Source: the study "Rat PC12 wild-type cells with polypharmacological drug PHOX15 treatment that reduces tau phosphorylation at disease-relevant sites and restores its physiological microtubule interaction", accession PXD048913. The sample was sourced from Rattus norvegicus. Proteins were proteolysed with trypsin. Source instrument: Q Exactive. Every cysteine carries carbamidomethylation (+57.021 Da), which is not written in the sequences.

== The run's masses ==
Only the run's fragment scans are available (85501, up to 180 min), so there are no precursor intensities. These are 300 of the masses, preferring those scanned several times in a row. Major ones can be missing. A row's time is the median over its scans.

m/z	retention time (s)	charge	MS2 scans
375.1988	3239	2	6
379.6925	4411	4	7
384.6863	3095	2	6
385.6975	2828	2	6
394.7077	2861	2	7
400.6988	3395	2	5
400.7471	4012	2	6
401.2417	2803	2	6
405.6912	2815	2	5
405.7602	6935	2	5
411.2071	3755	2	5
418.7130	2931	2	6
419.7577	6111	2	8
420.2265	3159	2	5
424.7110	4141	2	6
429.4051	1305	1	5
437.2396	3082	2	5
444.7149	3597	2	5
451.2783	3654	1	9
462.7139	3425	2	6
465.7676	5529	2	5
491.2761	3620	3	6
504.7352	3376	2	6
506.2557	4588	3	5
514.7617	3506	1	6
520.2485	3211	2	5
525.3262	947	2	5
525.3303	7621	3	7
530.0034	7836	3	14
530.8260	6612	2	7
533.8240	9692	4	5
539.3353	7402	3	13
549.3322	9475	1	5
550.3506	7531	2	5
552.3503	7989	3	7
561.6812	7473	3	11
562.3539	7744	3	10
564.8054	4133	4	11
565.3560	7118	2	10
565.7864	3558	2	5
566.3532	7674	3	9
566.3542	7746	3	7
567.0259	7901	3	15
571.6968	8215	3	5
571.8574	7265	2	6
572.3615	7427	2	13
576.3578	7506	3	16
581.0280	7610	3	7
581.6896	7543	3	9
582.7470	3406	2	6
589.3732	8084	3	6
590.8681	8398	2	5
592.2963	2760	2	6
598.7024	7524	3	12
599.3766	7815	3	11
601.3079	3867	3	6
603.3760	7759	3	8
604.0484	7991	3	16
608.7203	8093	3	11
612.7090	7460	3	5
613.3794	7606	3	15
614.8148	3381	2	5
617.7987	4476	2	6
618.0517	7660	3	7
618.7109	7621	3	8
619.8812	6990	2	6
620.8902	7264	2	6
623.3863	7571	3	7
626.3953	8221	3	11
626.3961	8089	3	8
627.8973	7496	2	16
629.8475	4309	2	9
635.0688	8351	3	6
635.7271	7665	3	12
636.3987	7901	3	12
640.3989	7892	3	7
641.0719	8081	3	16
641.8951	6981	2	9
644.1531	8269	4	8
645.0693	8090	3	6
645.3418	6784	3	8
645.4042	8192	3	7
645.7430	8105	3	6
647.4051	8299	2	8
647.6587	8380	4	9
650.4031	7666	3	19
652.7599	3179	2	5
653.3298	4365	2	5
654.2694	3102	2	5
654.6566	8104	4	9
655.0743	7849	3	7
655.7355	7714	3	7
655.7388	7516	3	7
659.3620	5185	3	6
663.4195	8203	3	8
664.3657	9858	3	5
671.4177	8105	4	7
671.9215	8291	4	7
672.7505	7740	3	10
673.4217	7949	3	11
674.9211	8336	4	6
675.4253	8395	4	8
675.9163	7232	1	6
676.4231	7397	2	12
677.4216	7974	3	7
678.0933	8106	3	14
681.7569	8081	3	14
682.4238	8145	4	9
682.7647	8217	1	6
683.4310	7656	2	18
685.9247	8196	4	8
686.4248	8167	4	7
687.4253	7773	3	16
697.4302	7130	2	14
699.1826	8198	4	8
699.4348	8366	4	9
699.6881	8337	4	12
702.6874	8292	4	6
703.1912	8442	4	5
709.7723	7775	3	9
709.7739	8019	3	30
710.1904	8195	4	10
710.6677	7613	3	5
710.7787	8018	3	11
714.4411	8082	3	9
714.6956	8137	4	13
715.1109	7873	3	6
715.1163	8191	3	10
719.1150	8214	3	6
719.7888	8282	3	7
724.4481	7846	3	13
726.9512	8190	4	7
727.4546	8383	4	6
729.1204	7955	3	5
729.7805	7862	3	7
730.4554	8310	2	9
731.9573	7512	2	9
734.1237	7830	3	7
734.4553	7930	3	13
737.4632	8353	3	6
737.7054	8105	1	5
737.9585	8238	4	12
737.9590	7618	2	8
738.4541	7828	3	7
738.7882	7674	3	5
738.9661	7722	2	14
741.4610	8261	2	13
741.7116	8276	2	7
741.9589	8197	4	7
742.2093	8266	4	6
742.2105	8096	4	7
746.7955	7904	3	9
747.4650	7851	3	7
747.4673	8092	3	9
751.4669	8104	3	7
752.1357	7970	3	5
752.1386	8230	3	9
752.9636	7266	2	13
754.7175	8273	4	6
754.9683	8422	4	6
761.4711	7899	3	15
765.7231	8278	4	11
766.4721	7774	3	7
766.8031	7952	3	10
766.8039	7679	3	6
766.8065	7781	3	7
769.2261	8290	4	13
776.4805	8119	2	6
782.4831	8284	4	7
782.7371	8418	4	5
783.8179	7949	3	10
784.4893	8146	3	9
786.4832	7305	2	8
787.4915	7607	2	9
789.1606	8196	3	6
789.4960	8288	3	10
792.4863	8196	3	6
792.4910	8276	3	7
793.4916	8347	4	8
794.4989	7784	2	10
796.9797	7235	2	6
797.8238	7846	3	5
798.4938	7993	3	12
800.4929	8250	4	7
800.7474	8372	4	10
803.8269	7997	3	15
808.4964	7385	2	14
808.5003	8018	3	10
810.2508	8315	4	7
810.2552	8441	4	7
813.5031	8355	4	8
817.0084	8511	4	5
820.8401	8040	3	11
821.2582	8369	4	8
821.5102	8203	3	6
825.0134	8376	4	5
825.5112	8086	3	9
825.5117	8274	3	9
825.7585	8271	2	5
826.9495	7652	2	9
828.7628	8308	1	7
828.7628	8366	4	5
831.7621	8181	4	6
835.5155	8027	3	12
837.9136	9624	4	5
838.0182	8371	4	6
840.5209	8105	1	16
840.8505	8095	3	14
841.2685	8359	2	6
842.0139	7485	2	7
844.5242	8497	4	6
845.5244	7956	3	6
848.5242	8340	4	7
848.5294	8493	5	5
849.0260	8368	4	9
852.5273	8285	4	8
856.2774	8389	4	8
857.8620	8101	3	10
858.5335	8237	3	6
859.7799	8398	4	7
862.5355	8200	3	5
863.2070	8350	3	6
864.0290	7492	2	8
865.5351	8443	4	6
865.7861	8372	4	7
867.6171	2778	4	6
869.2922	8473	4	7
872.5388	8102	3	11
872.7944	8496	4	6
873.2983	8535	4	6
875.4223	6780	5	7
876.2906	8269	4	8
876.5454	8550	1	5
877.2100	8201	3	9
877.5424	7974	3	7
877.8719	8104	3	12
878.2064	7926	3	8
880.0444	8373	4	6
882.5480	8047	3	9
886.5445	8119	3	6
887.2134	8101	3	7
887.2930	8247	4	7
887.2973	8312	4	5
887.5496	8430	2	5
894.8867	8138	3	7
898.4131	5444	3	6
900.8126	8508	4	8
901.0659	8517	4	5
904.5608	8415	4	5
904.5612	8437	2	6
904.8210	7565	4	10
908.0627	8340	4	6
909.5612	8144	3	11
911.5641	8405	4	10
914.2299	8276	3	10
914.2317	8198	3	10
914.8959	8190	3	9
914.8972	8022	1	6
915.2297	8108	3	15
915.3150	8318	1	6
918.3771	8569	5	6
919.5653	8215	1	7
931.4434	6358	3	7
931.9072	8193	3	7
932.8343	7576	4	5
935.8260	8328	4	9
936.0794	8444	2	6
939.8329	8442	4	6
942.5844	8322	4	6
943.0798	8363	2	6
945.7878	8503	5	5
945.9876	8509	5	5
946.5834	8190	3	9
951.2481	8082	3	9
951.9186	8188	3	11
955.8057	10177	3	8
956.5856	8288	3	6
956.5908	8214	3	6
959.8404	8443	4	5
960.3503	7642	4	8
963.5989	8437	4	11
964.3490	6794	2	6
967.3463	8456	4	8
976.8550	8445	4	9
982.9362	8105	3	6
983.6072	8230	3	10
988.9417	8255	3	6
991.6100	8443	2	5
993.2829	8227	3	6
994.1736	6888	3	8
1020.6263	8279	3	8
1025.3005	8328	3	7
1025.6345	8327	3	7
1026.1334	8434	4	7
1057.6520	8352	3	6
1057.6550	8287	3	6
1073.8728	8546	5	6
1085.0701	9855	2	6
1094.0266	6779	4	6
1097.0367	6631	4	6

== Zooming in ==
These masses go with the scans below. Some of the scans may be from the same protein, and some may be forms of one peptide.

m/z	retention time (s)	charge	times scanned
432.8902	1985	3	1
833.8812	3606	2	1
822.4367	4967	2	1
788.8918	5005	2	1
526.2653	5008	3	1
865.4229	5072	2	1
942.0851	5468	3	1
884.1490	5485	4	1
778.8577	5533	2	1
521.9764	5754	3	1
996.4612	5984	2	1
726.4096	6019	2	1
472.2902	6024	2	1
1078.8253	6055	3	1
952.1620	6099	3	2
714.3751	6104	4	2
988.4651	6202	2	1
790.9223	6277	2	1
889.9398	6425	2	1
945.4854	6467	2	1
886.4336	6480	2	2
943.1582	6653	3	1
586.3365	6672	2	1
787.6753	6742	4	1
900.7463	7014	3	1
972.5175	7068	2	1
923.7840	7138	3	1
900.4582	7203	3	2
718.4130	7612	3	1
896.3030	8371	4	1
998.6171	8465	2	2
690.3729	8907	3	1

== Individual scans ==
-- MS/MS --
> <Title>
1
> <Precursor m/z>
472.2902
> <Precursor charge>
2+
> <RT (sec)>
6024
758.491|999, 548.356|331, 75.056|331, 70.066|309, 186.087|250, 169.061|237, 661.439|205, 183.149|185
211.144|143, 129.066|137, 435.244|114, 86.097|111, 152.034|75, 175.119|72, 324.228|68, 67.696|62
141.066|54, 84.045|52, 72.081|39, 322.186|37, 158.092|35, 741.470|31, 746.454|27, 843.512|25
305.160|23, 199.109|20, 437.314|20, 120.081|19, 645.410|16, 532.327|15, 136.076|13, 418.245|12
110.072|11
Best candidate: GQPLLLFR, 99%
What each peak is:
70.066: immonium P
84.045: immonium Q-NH3
86.097: immonium L/I
120.081: immonium F
158.092: a2
169.061: b2-NH3
175.119: y1
183.149: PL-CO internal
186.087: b2
211.144: PL internal
305.160: y2-NH3
322.186: y2
324.228: PLL internal
418.245: y3-NH3
437.314: PLLL internal
548.356: y4
661.439: y5
741.470: y6-NH3
758.491: y6

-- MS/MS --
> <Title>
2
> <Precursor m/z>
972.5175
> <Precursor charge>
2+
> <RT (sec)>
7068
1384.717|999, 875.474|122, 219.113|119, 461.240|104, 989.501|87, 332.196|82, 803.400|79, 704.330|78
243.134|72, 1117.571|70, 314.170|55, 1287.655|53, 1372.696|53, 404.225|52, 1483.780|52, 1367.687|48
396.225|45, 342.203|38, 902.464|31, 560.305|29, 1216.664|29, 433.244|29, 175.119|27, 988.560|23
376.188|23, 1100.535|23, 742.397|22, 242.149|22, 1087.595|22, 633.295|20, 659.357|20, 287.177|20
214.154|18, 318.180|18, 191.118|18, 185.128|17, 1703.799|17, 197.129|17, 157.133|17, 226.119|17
Best candidate: FALEVPGLQSVVANDASAR, 99%
What each peak is:
157.133: AL-CO internal
175.119: y1
185.128: AL internal
191.118: a2
197.129: VP internal
214.154: LQ-CO internal
219.113: b2
242.149: LQ internal
243.134: LE internal
314.170: ALE internal
332.196: b3
342.203: LEV internal
396.225: PGLQ internal
404.225: y4
433.244: a4
461.240: b4
560.305: b5
633.295: y6
704.330: y7
742.397: y15++
803.400: y8
902.464: y9
989.501: y10
1100.535: y11-NH3
1117.571: y11
1287.655: y13
1367.687: y14-NH3
1384.717: y14
1483.780: y15

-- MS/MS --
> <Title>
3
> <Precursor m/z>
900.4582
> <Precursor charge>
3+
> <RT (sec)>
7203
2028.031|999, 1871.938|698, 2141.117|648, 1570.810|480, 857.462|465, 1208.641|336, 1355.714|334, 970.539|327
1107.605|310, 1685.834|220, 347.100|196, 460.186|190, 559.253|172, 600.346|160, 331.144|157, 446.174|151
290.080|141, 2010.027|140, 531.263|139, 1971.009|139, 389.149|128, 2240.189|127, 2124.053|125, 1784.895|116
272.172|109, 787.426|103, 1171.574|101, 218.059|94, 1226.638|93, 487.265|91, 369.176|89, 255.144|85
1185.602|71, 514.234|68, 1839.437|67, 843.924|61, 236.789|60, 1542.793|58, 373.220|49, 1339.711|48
Best candidate: LGCEVLGVSVDSQFTHLAWINTPR, 99%
What each peak is:
218.059: GC internal
255.144: y2-NH3
272.172: y2
290.080: CE internal
331.144: b3
347.100: GCE internal
373.220: y3
389.149: CEV internal
460.186: b4
487.265: y4
531.263: a5
559.253: b5
600.346: y5
857.462: y7
970.539: y8
1107.605: y9
1208.641: y10
1355.714: y11
1570.810: y13
1685.834: y14
1784.895: y15
1871.938: y16
1971.009: y17
2010.027: y18-H2O
2028.031: y18
2141.117: y19
2240.189: y20

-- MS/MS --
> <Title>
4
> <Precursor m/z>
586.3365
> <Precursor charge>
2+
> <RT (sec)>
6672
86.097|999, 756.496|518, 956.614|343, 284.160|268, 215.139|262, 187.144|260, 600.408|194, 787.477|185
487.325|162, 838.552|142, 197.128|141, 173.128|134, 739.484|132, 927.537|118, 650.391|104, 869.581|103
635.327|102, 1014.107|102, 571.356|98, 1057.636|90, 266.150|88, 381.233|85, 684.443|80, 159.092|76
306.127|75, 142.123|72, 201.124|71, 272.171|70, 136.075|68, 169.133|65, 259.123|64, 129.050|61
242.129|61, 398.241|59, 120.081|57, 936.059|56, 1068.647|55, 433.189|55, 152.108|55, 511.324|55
Best candidate: M(ox)WVQLLIPR, 90%
What each peak is:
86.097: immonium L/I
159.092: immonium W
272.171: y2
306.127: a2
433.189: b3
739.484: y6
838.552: y7
Probable second peptide in the scan: LTSLGVIGALVK (2+), giving b2 215.139, y5 487.325, y6 600.408, y8 756.496, y9 869.581, y10 956.614

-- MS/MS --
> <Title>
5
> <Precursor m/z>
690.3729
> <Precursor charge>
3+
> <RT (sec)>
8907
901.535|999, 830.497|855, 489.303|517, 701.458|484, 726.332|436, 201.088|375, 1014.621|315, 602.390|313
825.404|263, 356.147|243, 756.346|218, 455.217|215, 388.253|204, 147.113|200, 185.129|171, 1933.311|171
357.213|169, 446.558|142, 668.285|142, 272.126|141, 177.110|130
Best candidate: ETPEEVAAEVLAEVITAAVK, 90%
What each peak is:
147.113: y1
185.129: LA internal
201.088: AE internal
272.126: AAE internal
356.147: PEE internal
357.213: ITAA internal
388.253: y4
455.217: PEEV internal
489.303: y5
602.390: y6
701.458: y7
756.346: b7
830.497: y8
901.535: y9
1014.621: y10

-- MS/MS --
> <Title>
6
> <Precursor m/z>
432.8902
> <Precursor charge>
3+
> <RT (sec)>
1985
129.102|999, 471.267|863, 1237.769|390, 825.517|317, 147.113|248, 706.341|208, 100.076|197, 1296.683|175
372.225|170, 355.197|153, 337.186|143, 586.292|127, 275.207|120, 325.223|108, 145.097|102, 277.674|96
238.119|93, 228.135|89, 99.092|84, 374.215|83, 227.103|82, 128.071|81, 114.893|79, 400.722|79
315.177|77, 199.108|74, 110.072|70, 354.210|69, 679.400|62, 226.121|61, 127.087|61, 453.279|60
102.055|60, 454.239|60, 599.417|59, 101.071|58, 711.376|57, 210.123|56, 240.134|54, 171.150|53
Best candidate: RKEPAEDPAQR, 50%
What each peak is:
101.071: immonium Q
102.055: immonium E
374.215: y3
454.239: y4-NH3
471.267: y4
586.292: y5
711.376: b6

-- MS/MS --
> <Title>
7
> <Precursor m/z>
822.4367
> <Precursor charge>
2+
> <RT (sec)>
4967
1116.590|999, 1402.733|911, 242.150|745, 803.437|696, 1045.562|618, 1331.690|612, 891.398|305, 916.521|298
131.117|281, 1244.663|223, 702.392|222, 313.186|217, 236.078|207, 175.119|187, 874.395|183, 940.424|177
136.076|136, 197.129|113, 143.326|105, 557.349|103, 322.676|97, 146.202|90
Best candidate: LQASQAEITSLQQAR, 99%
What each peak is:
175.119: y1
242.150: b2
313.186: b3
702.392: y6
803.437: y7
916.521: y8
1045.562: y9
1116.590: y10
1244.663: y11
1331.690: y12
1402.733: y13

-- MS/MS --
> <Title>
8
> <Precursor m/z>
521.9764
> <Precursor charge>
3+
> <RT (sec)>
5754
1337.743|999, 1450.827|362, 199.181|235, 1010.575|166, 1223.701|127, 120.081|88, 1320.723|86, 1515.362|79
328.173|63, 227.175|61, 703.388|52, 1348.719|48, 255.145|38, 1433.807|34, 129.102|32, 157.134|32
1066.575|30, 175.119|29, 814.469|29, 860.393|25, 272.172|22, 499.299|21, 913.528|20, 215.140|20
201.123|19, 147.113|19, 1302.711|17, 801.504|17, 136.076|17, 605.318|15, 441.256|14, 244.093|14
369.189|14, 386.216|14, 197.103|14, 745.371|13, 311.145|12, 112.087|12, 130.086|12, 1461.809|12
Best candidate: LLNGRPPLGFLNPR, 99%
What each peak is:
112.087: immonium R-NH3
120.081: immonium F
175.119: y1
199.181: a2
227.175: b2
255.145: y2-NH3
272.172: y2
328.173: NGR internal
369.189: y3-NH3
386.216: y3
441.256: LNGR internal
499.299: y4
703.388: y6
913.528: y8
1010.575: y9
1223.701: y11
1320.723: y12-NH3
1337.743: y12
1433.807: y13-NH3
1450.827: y13

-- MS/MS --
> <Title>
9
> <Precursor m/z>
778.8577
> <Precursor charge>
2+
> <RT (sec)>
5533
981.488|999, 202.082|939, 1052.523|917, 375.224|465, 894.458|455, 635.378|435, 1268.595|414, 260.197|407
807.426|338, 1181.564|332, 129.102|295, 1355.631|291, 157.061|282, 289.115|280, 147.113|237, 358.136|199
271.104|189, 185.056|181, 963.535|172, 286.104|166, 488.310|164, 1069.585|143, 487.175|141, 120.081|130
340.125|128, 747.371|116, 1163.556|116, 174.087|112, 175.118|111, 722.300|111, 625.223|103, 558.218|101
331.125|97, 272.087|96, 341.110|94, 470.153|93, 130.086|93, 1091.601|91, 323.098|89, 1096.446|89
Best candidate: SNSSEASSGDFLDLK, 99%
What each peak is:
120.081: immonium F
129.102: y1-H2O
130.086: y1-NH3
147.113: y1
174.087: a2
185.056: b2-NH3
202.082: b2
260.197: y2
271.104: b3-H2O
272.087: b3-NH3
289.115: b3
358.136: b4-H2O
375.224: y3
487.175: b5-H2O
488.310: y4
558.218: b6-H2O
635.378: y5
807.426: y7
894.458: y8
981.488: y9
1052.523: y10
1163.556: y11-H2O
1181.564: y11
1268.595: y12
1355.631: y13

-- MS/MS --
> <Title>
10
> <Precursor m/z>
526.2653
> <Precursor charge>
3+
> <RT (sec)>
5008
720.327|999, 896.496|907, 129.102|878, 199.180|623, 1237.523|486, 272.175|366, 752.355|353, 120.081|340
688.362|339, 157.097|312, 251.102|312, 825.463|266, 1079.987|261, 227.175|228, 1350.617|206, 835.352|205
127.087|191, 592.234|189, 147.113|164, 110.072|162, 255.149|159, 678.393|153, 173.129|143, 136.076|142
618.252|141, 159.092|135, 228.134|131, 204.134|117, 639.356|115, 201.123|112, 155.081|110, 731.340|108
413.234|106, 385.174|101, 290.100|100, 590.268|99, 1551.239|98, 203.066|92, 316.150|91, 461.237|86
Best candidate: ILISDSLDPCCRK, 90%
What each peak is:
129.102: y1-H2O
147.113: y1
199.180: a2
227.175: b2
290.100: SDS internal
316.150: ISD internal
720.327: y5
835.352: y6
1237.523: y10
1350.617: y11
Probable second peptide in the scan: GVAFIRFDK (2+), giving b2 157.097, b3 228.134, y5 678.393, y6 825.463, y7 896.496

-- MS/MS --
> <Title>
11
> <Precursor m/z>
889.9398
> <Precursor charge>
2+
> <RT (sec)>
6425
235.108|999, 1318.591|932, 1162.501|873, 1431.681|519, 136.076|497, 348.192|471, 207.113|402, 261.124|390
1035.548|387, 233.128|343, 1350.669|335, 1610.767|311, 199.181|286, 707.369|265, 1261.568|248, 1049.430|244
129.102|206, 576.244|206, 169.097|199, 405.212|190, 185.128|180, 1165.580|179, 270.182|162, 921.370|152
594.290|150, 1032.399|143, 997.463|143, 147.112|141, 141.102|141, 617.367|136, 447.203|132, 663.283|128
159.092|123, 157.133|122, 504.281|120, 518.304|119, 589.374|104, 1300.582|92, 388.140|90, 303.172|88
Best candidate: AYILGVLQEEEEEEK, 99%
What each peak is:
129.102: y1-H2O
136.076: immonium Y
147.112: y1
207.113: a2
235.108: b2
270.182: LGV internal
348.192: b3
518.304: b5
589.374: a6
617.367: b6
663.283: y5
921.370: y7
1032.399: y8-NH3
1049.430: y8
1162.501: y9
1261.568: y10
1300.582: y11-H2O
1318.591: y11
1431.681: y12

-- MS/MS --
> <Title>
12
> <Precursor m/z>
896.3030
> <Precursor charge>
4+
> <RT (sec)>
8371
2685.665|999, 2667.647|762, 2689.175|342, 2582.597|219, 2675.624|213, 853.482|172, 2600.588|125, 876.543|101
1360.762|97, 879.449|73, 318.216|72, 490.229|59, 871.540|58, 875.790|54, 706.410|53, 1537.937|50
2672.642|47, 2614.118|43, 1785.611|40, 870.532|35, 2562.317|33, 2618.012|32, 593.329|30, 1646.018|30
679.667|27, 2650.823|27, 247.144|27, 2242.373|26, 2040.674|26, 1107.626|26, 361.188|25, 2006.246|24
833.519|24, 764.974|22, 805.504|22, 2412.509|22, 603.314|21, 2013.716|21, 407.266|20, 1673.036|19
Best candidate: no peptide assigned

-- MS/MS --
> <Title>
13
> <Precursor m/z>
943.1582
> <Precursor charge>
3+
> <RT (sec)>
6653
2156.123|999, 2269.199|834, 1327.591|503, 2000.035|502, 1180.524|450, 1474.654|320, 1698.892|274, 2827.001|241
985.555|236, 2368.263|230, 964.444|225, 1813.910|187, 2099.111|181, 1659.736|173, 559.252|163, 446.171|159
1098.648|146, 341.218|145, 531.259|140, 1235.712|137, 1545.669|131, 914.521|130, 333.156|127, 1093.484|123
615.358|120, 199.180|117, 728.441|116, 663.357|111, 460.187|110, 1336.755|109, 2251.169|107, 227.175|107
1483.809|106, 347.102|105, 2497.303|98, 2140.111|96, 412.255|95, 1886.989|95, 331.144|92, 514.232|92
Relative to scan 3, the neutral mass is about 128.10 Da heavier. Recurring here: that scan's b3, b4 and b5. Shifted by that mass: that scan's y4 to 615.358 (y5 here), y5 to 728.441 (y6 here), y7 to 985.555 (y8 here), y8 to 1098.648 (y9 here), y9 to 1235.712 (y10 here).
Best candidate: LGCEVLGVSVDSQFTHLAWINTPRK, 99%
What each peak is:
331.144: b3
347.102: GCE internal
446.171: GCEV internal
460.187: b4
531.259: a5
559.252: b5
615.358: y5
728.441: y6
914.521: y7
985.555: y8
1098.648: y9
1235.712: y10
1336.755: y11
1483.809: y12
1698.892: y14
1813.910: y15
2000.035: y17
2099.111: y18
2156.123: y19
2251.169: y20-H2O
2269.199: y20
2368.263: y21
2497.303: y22

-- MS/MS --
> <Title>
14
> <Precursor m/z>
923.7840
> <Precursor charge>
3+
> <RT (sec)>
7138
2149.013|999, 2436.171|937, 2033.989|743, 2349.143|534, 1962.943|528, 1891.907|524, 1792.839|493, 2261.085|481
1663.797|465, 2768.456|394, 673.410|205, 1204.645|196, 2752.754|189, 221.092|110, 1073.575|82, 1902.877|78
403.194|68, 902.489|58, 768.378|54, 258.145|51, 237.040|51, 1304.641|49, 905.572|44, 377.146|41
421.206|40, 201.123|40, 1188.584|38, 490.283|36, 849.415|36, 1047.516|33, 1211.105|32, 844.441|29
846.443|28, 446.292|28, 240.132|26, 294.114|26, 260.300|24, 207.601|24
Best candidate: YGISSLDAAVEGASEDMSVVDAASLRR, 90%
What each peak is:
201.123: IS internal
221.092: b2
240.132: GIS-H2O internal
258.145: GIS internal
403.194: b4-H2O
421.206: b4
673.410: y6
768.378: y14++
1204.645: y11
1663.797: y16
1792.839: y17
1891.907: y18
1962.943: y19
2033.989: y20
2149.013: y21
2349.143: y23
2436.171: y24

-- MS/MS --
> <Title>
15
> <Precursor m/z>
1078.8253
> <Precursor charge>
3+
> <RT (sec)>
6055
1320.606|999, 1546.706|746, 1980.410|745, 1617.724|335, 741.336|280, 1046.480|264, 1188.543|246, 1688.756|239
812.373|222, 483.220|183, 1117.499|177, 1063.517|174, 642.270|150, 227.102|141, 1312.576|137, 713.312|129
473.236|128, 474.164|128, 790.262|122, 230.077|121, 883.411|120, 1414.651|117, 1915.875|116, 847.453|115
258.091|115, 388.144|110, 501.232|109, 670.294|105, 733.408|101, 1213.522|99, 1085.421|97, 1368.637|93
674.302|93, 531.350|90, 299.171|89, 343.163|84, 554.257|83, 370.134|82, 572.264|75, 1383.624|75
Best candidate: ASDGGLAAGSSAMHVASFAPEPCTDNSDSLIAK, 90%
What each peak is:
227.102: PE internal
230.077: DN internal
258.091: PC internal
299.171: GGLA internal
370.134: b5-H2O
388.144: b5
473.236: y9-NH3++
474.164: PCTD internal
483.220: b6-H2O
501.232: b6
531.350: y5
554.257: b7-H2O
572.264: b7
733.408: y7
847.453: y8
1046.480: y10-NH3
1063.517: y10
1213.522: b14
1312.576: b15
1320.606: y12
1383.624: b16
1546.706: y14
1617.724: b18
1688.756: b19

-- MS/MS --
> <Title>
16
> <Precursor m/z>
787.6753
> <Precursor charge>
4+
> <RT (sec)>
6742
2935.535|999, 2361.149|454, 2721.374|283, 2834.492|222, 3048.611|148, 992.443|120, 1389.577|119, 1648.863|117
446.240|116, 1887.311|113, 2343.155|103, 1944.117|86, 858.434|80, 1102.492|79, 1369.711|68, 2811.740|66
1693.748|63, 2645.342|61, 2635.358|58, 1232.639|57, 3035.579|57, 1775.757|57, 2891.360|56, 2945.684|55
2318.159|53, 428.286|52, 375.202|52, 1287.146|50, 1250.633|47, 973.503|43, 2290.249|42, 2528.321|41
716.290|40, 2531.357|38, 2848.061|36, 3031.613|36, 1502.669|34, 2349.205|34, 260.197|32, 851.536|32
Best candidate: VLTLSERPLDFLDLERPPPTPQSEEIR, 90%
What each peak is:
858.434: y7
1232.639: y11-H2O
1250.633: y11
1648.863: y14
2290.249: b20
2349.205: y20
2721.374: y23
2834.492: y24
2935.535: y25
3031.613: y26-NH3
3048.611: y26

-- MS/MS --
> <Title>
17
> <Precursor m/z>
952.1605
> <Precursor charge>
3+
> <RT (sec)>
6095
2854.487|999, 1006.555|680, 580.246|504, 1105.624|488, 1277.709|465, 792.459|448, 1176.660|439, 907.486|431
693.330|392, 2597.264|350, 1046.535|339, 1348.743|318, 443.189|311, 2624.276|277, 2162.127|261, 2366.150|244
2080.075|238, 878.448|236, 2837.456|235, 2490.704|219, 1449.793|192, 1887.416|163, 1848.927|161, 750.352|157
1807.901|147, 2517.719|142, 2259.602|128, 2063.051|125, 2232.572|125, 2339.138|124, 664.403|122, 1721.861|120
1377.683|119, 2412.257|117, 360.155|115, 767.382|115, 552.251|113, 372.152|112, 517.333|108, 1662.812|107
Best candidate: (ac)-ASGNAHIGKPAPDFTATAVVDGAFKEIK, 99%
What each peak is:
360.155: PDF internal
372.152: b4
443.189: b5
517.333: y4
552.251: a6
580.246: b6
664.403: y5
693.330: b7
750.352: b8
792.459: y7
878.448: b9
907.486: y8
1006.555: y9
1046.535: b11
1105.624: y10
1176.660: y11
1277.709: y12
1348.743: y13
1449.793: y14
1848.927: b19
2162.127: y21

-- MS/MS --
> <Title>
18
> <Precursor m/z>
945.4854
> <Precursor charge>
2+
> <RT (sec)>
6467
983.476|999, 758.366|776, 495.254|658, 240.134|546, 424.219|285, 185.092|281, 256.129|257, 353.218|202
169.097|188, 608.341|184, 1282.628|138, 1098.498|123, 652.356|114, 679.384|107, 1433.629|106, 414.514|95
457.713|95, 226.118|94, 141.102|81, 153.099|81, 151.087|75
Best candidate: (ac)-AAAPAALALDPQPQEEQK, 99%
What each peak is:
141.102: AP-CO internal
169.097: AP internal
185.092: b2
226.118: PQ internal
240.134: AAP internal
256.129: b3
353.218: PAAL internal
424.219: b5
495.254: b6
608.341: b7
679.384: b8
758.366: y6
983.476: y8
1098.498: y9
1282.628: y11

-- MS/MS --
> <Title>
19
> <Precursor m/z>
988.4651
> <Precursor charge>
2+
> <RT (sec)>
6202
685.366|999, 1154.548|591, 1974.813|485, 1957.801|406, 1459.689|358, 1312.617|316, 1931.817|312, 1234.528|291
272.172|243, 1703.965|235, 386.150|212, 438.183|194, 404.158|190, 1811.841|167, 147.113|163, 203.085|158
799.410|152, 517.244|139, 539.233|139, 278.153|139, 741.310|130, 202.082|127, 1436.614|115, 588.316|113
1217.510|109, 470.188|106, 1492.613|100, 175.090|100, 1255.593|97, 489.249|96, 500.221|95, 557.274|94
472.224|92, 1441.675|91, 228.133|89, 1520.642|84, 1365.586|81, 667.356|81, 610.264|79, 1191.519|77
Best candidate: MASNIFGTPEENPPSWAK, 99%
What each peak is:
147.113: y1
175.090: a2
202.082: SN internal
203.085: b2
228.133: NI internal
386.150: b4-H2O
404.158: b4
470.188: PEEN internal
489.249: a5
500.221: b5-NH3
517.244: b5
588.316: y5
667.356: y6-H2O
685.366: y6
799.410: y7
1154.548: y10
1255.593: y11
1312.617: y12
1441.675: y13-H2O
1459.689: y13

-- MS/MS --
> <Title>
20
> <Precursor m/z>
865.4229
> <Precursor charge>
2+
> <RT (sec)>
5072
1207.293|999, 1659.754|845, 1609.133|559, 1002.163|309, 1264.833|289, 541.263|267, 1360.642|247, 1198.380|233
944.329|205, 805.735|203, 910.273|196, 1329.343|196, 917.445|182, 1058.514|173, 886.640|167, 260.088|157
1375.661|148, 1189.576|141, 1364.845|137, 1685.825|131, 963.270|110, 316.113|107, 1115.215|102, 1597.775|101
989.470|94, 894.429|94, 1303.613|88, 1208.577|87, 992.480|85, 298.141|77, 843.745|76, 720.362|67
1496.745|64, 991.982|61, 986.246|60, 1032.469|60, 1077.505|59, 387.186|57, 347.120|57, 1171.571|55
Best candidate: LSPEPEAAHGSIPGPGVD, 60%
What each peak is:
387.186: y4
541.263: y6
917.445: y10-H2O
989.470: b10
1171.571: b12-H2O
1189.576: b12
1303.613: y14

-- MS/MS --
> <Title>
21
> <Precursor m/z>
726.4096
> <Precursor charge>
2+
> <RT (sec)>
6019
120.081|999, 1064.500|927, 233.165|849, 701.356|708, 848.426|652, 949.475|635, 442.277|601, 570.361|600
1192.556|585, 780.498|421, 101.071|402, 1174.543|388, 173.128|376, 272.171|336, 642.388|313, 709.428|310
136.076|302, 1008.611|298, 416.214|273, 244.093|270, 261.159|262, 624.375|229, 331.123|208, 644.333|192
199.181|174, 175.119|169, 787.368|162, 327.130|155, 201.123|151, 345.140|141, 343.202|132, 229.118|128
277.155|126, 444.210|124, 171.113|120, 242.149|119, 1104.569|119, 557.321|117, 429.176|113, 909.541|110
Best candidate: TGDGIVEPIPLNVK, 90%
What each peak is:
331.123: b4
343.202: y3-NH3
416.214: a5
444.210: b5
570.361: y5
780.498: y7
909.541: y8
1008.611: y9
Probable second peptide in the scan: FLQDTFGSDGLPR (2+), giving y1 175.119, b2 261.159, y2 272.171, y4 442.277, y6 644.333, y7 701.356, y8 848.426, y9 949.475, y10 1064.500, y11 1192.556

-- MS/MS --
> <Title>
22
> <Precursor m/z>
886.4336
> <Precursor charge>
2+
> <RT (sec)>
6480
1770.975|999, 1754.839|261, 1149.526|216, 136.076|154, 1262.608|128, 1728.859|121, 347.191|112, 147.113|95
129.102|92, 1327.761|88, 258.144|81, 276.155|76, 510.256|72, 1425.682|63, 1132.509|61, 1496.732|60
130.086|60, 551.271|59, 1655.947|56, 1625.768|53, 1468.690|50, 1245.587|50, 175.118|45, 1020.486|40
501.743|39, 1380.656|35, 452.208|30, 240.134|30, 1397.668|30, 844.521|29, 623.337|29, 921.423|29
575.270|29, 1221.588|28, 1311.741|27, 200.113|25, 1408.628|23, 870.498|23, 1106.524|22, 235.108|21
Best candidate: (carb)-RFGFPEGSVELYAEK, 45%
What each peak is:
129.102: y1-H2O
130.086: y1-NH3
136.076: immonium Y
147.113: y1
200.113: b1
235.108: YA internal
258.144: y2-H2O
276.155: y2
347.191: y3
452.208: b8-H2O++
501.743: b9-H2O++
510.256: y4
551.271: b4
575.270: b10++
623.337: y5
921.423: b8
1020.486: b9
1106.524: y10-H2O
1132.509: b10-NH3
1149.526: b10
1221.588: y11
1245.587: b11-NH3
1262.608: b11
1408.628: b12-NH3
1425.682: b12
1496.732: b13
1625.768: b14

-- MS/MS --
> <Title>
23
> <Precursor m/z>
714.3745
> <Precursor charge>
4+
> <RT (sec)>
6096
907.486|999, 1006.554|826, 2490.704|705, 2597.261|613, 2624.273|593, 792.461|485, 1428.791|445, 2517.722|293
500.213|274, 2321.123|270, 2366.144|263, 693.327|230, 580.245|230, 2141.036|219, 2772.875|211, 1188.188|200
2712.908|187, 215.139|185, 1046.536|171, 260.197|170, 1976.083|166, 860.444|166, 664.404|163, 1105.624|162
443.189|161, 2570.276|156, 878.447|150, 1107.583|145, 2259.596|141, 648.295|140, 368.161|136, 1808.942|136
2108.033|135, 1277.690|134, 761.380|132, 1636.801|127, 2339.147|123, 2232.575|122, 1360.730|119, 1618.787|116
The same neutral mass as scan 17, at another charge and at about the same time. The peaks in common include that scan's b7, b9, b11, y5, y7, y8, y9 and y10.
Best candidate: (ac)-ASGNAHIGKPAPDFTATAVVDGAFKEIK, 90%
What each peak is:
260.197: y2
443.189: b5
580.245: b6
664.404: y5
693.327: b7
792.461: y7
860.444: b9-H2O
878.447: b9
907.486: y8
1006.554: y9
1046.536: b11
1105.624: y10
1808.942: y17
2321.123: b24-NH3

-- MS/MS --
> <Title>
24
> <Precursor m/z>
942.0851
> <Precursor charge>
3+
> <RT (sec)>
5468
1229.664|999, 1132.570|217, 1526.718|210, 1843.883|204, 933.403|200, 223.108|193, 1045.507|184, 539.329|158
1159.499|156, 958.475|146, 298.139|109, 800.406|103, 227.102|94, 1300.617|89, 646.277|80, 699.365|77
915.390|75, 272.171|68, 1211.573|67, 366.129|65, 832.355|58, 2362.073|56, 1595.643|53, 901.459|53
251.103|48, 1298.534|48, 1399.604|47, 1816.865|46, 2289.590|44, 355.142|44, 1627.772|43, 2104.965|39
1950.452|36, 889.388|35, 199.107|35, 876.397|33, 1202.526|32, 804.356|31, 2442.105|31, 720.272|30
Best candidate: SYDPPCPGHWTPEAPSSGTTCPGLPR, 99%
What each peak is:
199.107: TP internal
223.108: a2
227.102: PE internal
251.103: b2
272.171: y2
298.139: PEA internal
355.142: PPC internal
366.129: b3
539.329: y5
646.277: PPCPGH internal
699.365: y6
720.272: b6
800.406: y7
901.459: y8
958.475: y9
1045.507: y10
1211.573: y12-H2O
1298.534: b11
1300.617: y13
1526.718: y15
1595.643: b14
1627.772: y16
2104.965: y20
2362.073: y22
2442.105: y23-NH3

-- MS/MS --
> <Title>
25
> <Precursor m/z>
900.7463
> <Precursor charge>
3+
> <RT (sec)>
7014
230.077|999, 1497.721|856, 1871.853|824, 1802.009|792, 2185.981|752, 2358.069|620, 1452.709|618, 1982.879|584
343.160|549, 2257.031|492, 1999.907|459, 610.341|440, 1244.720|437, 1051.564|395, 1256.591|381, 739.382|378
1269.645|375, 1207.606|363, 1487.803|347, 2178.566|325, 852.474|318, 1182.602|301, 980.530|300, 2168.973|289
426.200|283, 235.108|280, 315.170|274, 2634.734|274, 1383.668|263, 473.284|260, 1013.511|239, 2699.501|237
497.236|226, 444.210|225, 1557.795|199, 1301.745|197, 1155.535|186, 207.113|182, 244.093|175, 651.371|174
Best candidate: NDITAWQDCVNNSMAQLEHQAVR, 99%
What each peak is:
230.077: b2
244.093: QD internal
315.170: a3
343.160: b3
426.200: b4-H2O
444.210: b4
473.284: y4
497.236: b5-H2O
610.341: y5
739.382: y6
852.474: y7
980.530: y8
1051.564: y9
1182.602: y10
1269.645: y11
1383.668: y12
1497.721: y13
1871.853: y16
1982.879: y17-NH3
1999.907: y17
2168.973: y18-NH3
2185.981: y18
2257.031: y19
2358.069: y20

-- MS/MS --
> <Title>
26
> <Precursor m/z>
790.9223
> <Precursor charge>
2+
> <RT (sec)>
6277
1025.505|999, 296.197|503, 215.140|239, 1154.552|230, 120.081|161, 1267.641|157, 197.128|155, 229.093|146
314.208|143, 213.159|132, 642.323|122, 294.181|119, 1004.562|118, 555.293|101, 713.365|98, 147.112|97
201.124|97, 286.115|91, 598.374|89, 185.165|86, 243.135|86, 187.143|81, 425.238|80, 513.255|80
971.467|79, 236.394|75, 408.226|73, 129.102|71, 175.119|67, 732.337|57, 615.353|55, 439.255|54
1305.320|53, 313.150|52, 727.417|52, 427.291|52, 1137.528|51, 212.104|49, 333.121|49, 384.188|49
Best candidate: LTVLEPNTASFNFK, 99%
What each peak is:
120.081: immonium F
129.102: y1-H2O
147.112: y1
185.165: VL-CO internal
187.143: a2
197.128: b2-H2O
201.124: TV internal
212.104: PN internal
213.159: VL internal
215.140: b2
243.135: LE internal
294.181: y2
296.197: b3-H2O
313.150: PNT internal
314.208: b3
384.188: PNTA internal
408.226: y3
427.291: b4
439.255: VLEP internal
513.255: y9++
555.293: y4
642.323: y5
713.365: y6
1025.505: y9
1137.528: y10-NH3
1154.552: y10
1267.641: y11

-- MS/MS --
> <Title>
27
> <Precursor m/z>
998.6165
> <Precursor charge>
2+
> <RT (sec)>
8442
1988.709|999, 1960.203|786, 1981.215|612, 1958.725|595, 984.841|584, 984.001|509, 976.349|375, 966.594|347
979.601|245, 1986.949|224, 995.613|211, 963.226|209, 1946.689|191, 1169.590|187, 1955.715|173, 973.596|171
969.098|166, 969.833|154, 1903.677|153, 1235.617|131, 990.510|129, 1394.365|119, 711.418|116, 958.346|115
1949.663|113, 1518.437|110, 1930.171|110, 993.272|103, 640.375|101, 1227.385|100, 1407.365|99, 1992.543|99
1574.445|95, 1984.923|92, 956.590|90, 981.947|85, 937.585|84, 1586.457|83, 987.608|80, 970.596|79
Best candidate: no reliable match

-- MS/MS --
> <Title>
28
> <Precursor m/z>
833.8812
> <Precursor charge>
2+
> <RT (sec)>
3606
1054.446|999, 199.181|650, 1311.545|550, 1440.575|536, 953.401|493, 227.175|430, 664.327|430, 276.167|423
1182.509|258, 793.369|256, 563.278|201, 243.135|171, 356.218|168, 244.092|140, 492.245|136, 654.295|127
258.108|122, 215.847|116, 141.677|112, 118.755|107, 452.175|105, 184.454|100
Best candidate: LLEEQTCETASETR, 99%
What each peak is:
199.181: a2
227.175: b2
243.135: LE internal
258.108: EQ internal
276.167: y2
356.218: b3
492.245: y4
563.278: y5
664.327: y6
793.369: y7
953.401: y8
1054.446: y9
1182.509: y10
1311.545: y11

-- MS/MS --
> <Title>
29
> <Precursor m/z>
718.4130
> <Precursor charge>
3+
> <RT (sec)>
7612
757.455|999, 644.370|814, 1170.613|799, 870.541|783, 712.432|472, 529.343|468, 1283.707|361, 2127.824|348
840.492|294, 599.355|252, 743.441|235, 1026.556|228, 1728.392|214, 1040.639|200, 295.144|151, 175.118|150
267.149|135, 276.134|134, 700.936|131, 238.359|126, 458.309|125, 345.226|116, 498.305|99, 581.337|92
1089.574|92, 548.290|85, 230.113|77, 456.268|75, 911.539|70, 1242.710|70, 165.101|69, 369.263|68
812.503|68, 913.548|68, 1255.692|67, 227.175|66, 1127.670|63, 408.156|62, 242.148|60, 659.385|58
Best candidate: RLVETLQADSGLLLDALVAR, 99%
What each peak is:
175.118: y1
227.175: LL internal
242.148: LQ internal
345.226: y3
369.263: b3
456.268: b8++
458.309: y4
498.305: b4
529.343: y5
548.290: b10-H2O++
581.337: b5-H2O
599.355: b5
644.370: y6
712.432: b6
757.455: y7
812.503: a7
840.492: b7
870.541: y8
911.539: b8
1026.556: b9
1040.639: y10
1127.670: y11
1170.613: b11
1242.710: y12
1255.692: a12
1283.707: b12

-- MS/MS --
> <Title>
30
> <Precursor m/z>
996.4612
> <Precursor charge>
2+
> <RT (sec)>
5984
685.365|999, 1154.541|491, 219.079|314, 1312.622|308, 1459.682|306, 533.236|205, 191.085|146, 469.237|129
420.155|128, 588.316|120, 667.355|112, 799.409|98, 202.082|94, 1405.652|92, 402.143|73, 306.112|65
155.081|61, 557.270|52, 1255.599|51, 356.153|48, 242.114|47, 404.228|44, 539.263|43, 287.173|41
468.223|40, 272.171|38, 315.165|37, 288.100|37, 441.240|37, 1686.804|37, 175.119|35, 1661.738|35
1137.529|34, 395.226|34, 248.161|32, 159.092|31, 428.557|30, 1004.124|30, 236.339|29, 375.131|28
Against scan 19, this peptide measures about 15.99 Da heavier. Recurring here: scan 19's y5, y6, y7, y10, y11, y12 and y13. Shifted by that mass: that scan's b2 to 219.079, b4 to 420.155, b5 to 533.236.
Best candidate: M(ox)ASNIFGTPEENPPSWAK, 99%
What each peak is:
155.081: b2-CH4SO
159.092: immonium W
191.085: a2
202.082: SN internal
219.079: b2
242.114: b3-CH4SO
288.100: b3-H2O
306.112: b3
315.165: SNI internal
356.153: b4-CH4SO
402.143: b4-H2O
404.228: y3
420.155: b4
468.223: PPSW internal
469.237: b5-CH4SO
533.236: b5
539.263: PPSWA internal
588.316: y5
667.355: y6-H2O
685.365: y6
799.409: y7
1137.529: y10-NH3
1154.541: y10
1255.599: y11
1312.622: y12
1459.682: y13
1686.804: y15

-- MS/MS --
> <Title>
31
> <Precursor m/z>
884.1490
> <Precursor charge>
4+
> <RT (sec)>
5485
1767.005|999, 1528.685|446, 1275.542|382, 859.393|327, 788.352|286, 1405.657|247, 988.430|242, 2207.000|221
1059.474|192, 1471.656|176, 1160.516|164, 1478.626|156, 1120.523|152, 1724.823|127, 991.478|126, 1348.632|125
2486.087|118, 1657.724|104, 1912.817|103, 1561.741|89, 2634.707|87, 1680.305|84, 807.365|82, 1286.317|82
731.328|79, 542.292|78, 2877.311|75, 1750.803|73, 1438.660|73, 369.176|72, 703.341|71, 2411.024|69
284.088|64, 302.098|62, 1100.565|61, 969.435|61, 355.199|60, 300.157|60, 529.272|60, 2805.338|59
Best candidate: AVEGDGEPAAEHSDVLAEVEGPVDTAEAGSDSHTGK, 90%
What each peak is:
284.088: EGD-H2O internal
300.157: b3
302.098: EGD internal
369.176: EPAA internal
529.272: y5
731.328: y7
788.352: y8
859.393: y9
988.430: y10
1059.474: y11
1160.516: y12
1275.542: y13
1438.660: y29++
1471.656: y15
1528.685: y16
1657.724: y17

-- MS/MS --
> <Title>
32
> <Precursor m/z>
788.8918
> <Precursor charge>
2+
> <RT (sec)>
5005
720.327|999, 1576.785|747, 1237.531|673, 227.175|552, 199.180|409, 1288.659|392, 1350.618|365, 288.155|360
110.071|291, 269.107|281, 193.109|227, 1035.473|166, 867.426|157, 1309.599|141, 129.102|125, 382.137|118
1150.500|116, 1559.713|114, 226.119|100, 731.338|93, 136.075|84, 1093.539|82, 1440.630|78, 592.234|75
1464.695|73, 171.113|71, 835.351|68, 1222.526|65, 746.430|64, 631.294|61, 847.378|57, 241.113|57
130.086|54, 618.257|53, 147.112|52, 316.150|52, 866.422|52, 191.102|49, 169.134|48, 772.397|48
The same neutral mass as scan 10, at another charge and at about the same time. Shared peaks include that scan's b2, y1, y5, y6, y10 and y11.
Best candidate: ILISDSLDPCCRK, 99%
What each peak is:
129.102: y1-H2O
130.086: y1-NH3
147.112: y1
199.180: a2
227.175: b2
316.150: ISD internal
720.327: y5
835.351: y6
1035.473: y8
1150.500: y9
1237.531: y10
1350.618: y11
1576.785: prec

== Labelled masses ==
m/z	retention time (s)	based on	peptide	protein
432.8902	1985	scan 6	RKEPAEDPAQR (uncertain)	Trmt1, if the peptide is right
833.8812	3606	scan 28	LLEEQTCETASETR	Akap8
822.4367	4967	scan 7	LQASQAEITSLQQAR	Golga3
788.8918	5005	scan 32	ILISDSLDPCCRK	Phgdh
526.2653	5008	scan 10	ILISDSLDPCCRK	Phgdh
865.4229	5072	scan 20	LSPEPEAAHGSIPGPGVD (uncertain)	Trmt1, if the peptide is right
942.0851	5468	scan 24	SYDPPCPGHWTPEAPSSGTTCPGLPR	Nol3
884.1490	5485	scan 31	AVEGDGEPAAEHSDVLAEVEGPVDTAEAGSDSHTGK	Akap8
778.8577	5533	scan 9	SNSSEASSGDFLDLK	Jpt1
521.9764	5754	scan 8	LLNGRPPLGFLNPR	Tpp1
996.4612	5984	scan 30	M(ox)ASNIFGTPEENPPSWAK	Jpt1
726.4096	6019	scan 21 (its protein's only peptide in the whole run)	TGDGIVEPIPLNVK	Gpatch11 (rests on one peptide)
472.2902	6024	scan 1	GQPLLLFR	Phgdh
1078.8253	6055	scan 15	ASDGGLAAGSSAMHVASFAPEPCTDNSDSLIAK	Akap8
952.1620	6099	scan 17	(ac)-ASGNAHIGKPAPDFTATAVVDGAFKEIK	a variant or close relative of Prdx2
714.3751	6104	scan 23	(ac)-ASGNAHIGKPAPDFTATAVVDGAFKEIK	a variant or close relative of Prdx2
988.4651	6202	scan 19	MASNIFGTPEENPPSWAK	Jpt1
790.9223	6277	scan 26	LTVLEPNTASFNFK	Mtmr6
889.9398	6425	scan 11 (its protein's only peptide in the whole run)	AYILGVLQEEEEEEK	Ccdc43 (rests on one peptide)
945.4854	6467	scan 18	(ac)-AAAPAALALDPQPQEEQK	Rabep2
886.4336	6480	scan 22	(carb)-RFGFPEGSVELYAEK (only a guess)	Rps3, if the peptide is right
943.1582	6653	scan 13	LGCEVLGVSVDSQFTHLAWINTPRK	Prdx2
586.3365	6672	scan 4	M(ox)WVQLLIPR	Psme3
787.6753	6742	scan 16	VLTLSERPLDFLDLERPPPTPQSEEIR	Mff
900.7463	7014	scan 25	NDITAWQDCVNNSMAQLEHQAVR	Bcas2
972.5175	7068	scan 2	FALEVPGLQSVVANDASAR	Trmt1
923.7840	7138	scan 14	YGISSLDAAVEGASEDMSVVDAASLRR	Mff
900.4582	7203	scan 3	LGCEVLGVSVDSQFTHLAWINTPR	Prdx2
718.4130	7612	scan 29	RLVETLQADSGLLLDALVAR	Nol3
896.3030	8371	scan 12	no label	-
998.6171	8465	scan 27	no label	-
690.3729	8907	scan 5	ETPEEVAAEVLAEVITAAVK	Akap8

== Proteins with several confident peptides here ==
- Scans 1, 10 and 32: 2 peptides of D-3-phosphoglycerate dehydrogenase (Phgdh, O08651). These scans cover residues 9-21 and 462-469 of its 533 residues.
- Scans 3, 13, 17 and 23: 3 peptides of Peroxiredoxin-2 (Prdx2, P35704) or of its close relatives.
- Scans 5, 15, 28 and 31: 4 peptides of A-kinase anchor protein 8 (Akap8, Q63014). These scans cover residues 63-95 and 564-633 of its 687 residues.
- Scans 9, 19 and 30: 2 peptides of Jupiter microtubule associated homolog 1 (Jpt1, Q6AXU6). These scans cover residues 47-64 and 80-94 of its 149 residues.
- Scans 14 and 16: 2 peptides of Mitochondrial fission factor (Mff, A0A0G2K2M2). These scans cover residues 119-145 and 283-309 of its 353 residues.
- Scans 24 and 29: 2 peptides of Nucleolar protein 3 (Nol3, Q62881). These scans cover residues 18-37 and 104-129 of its 221 residues.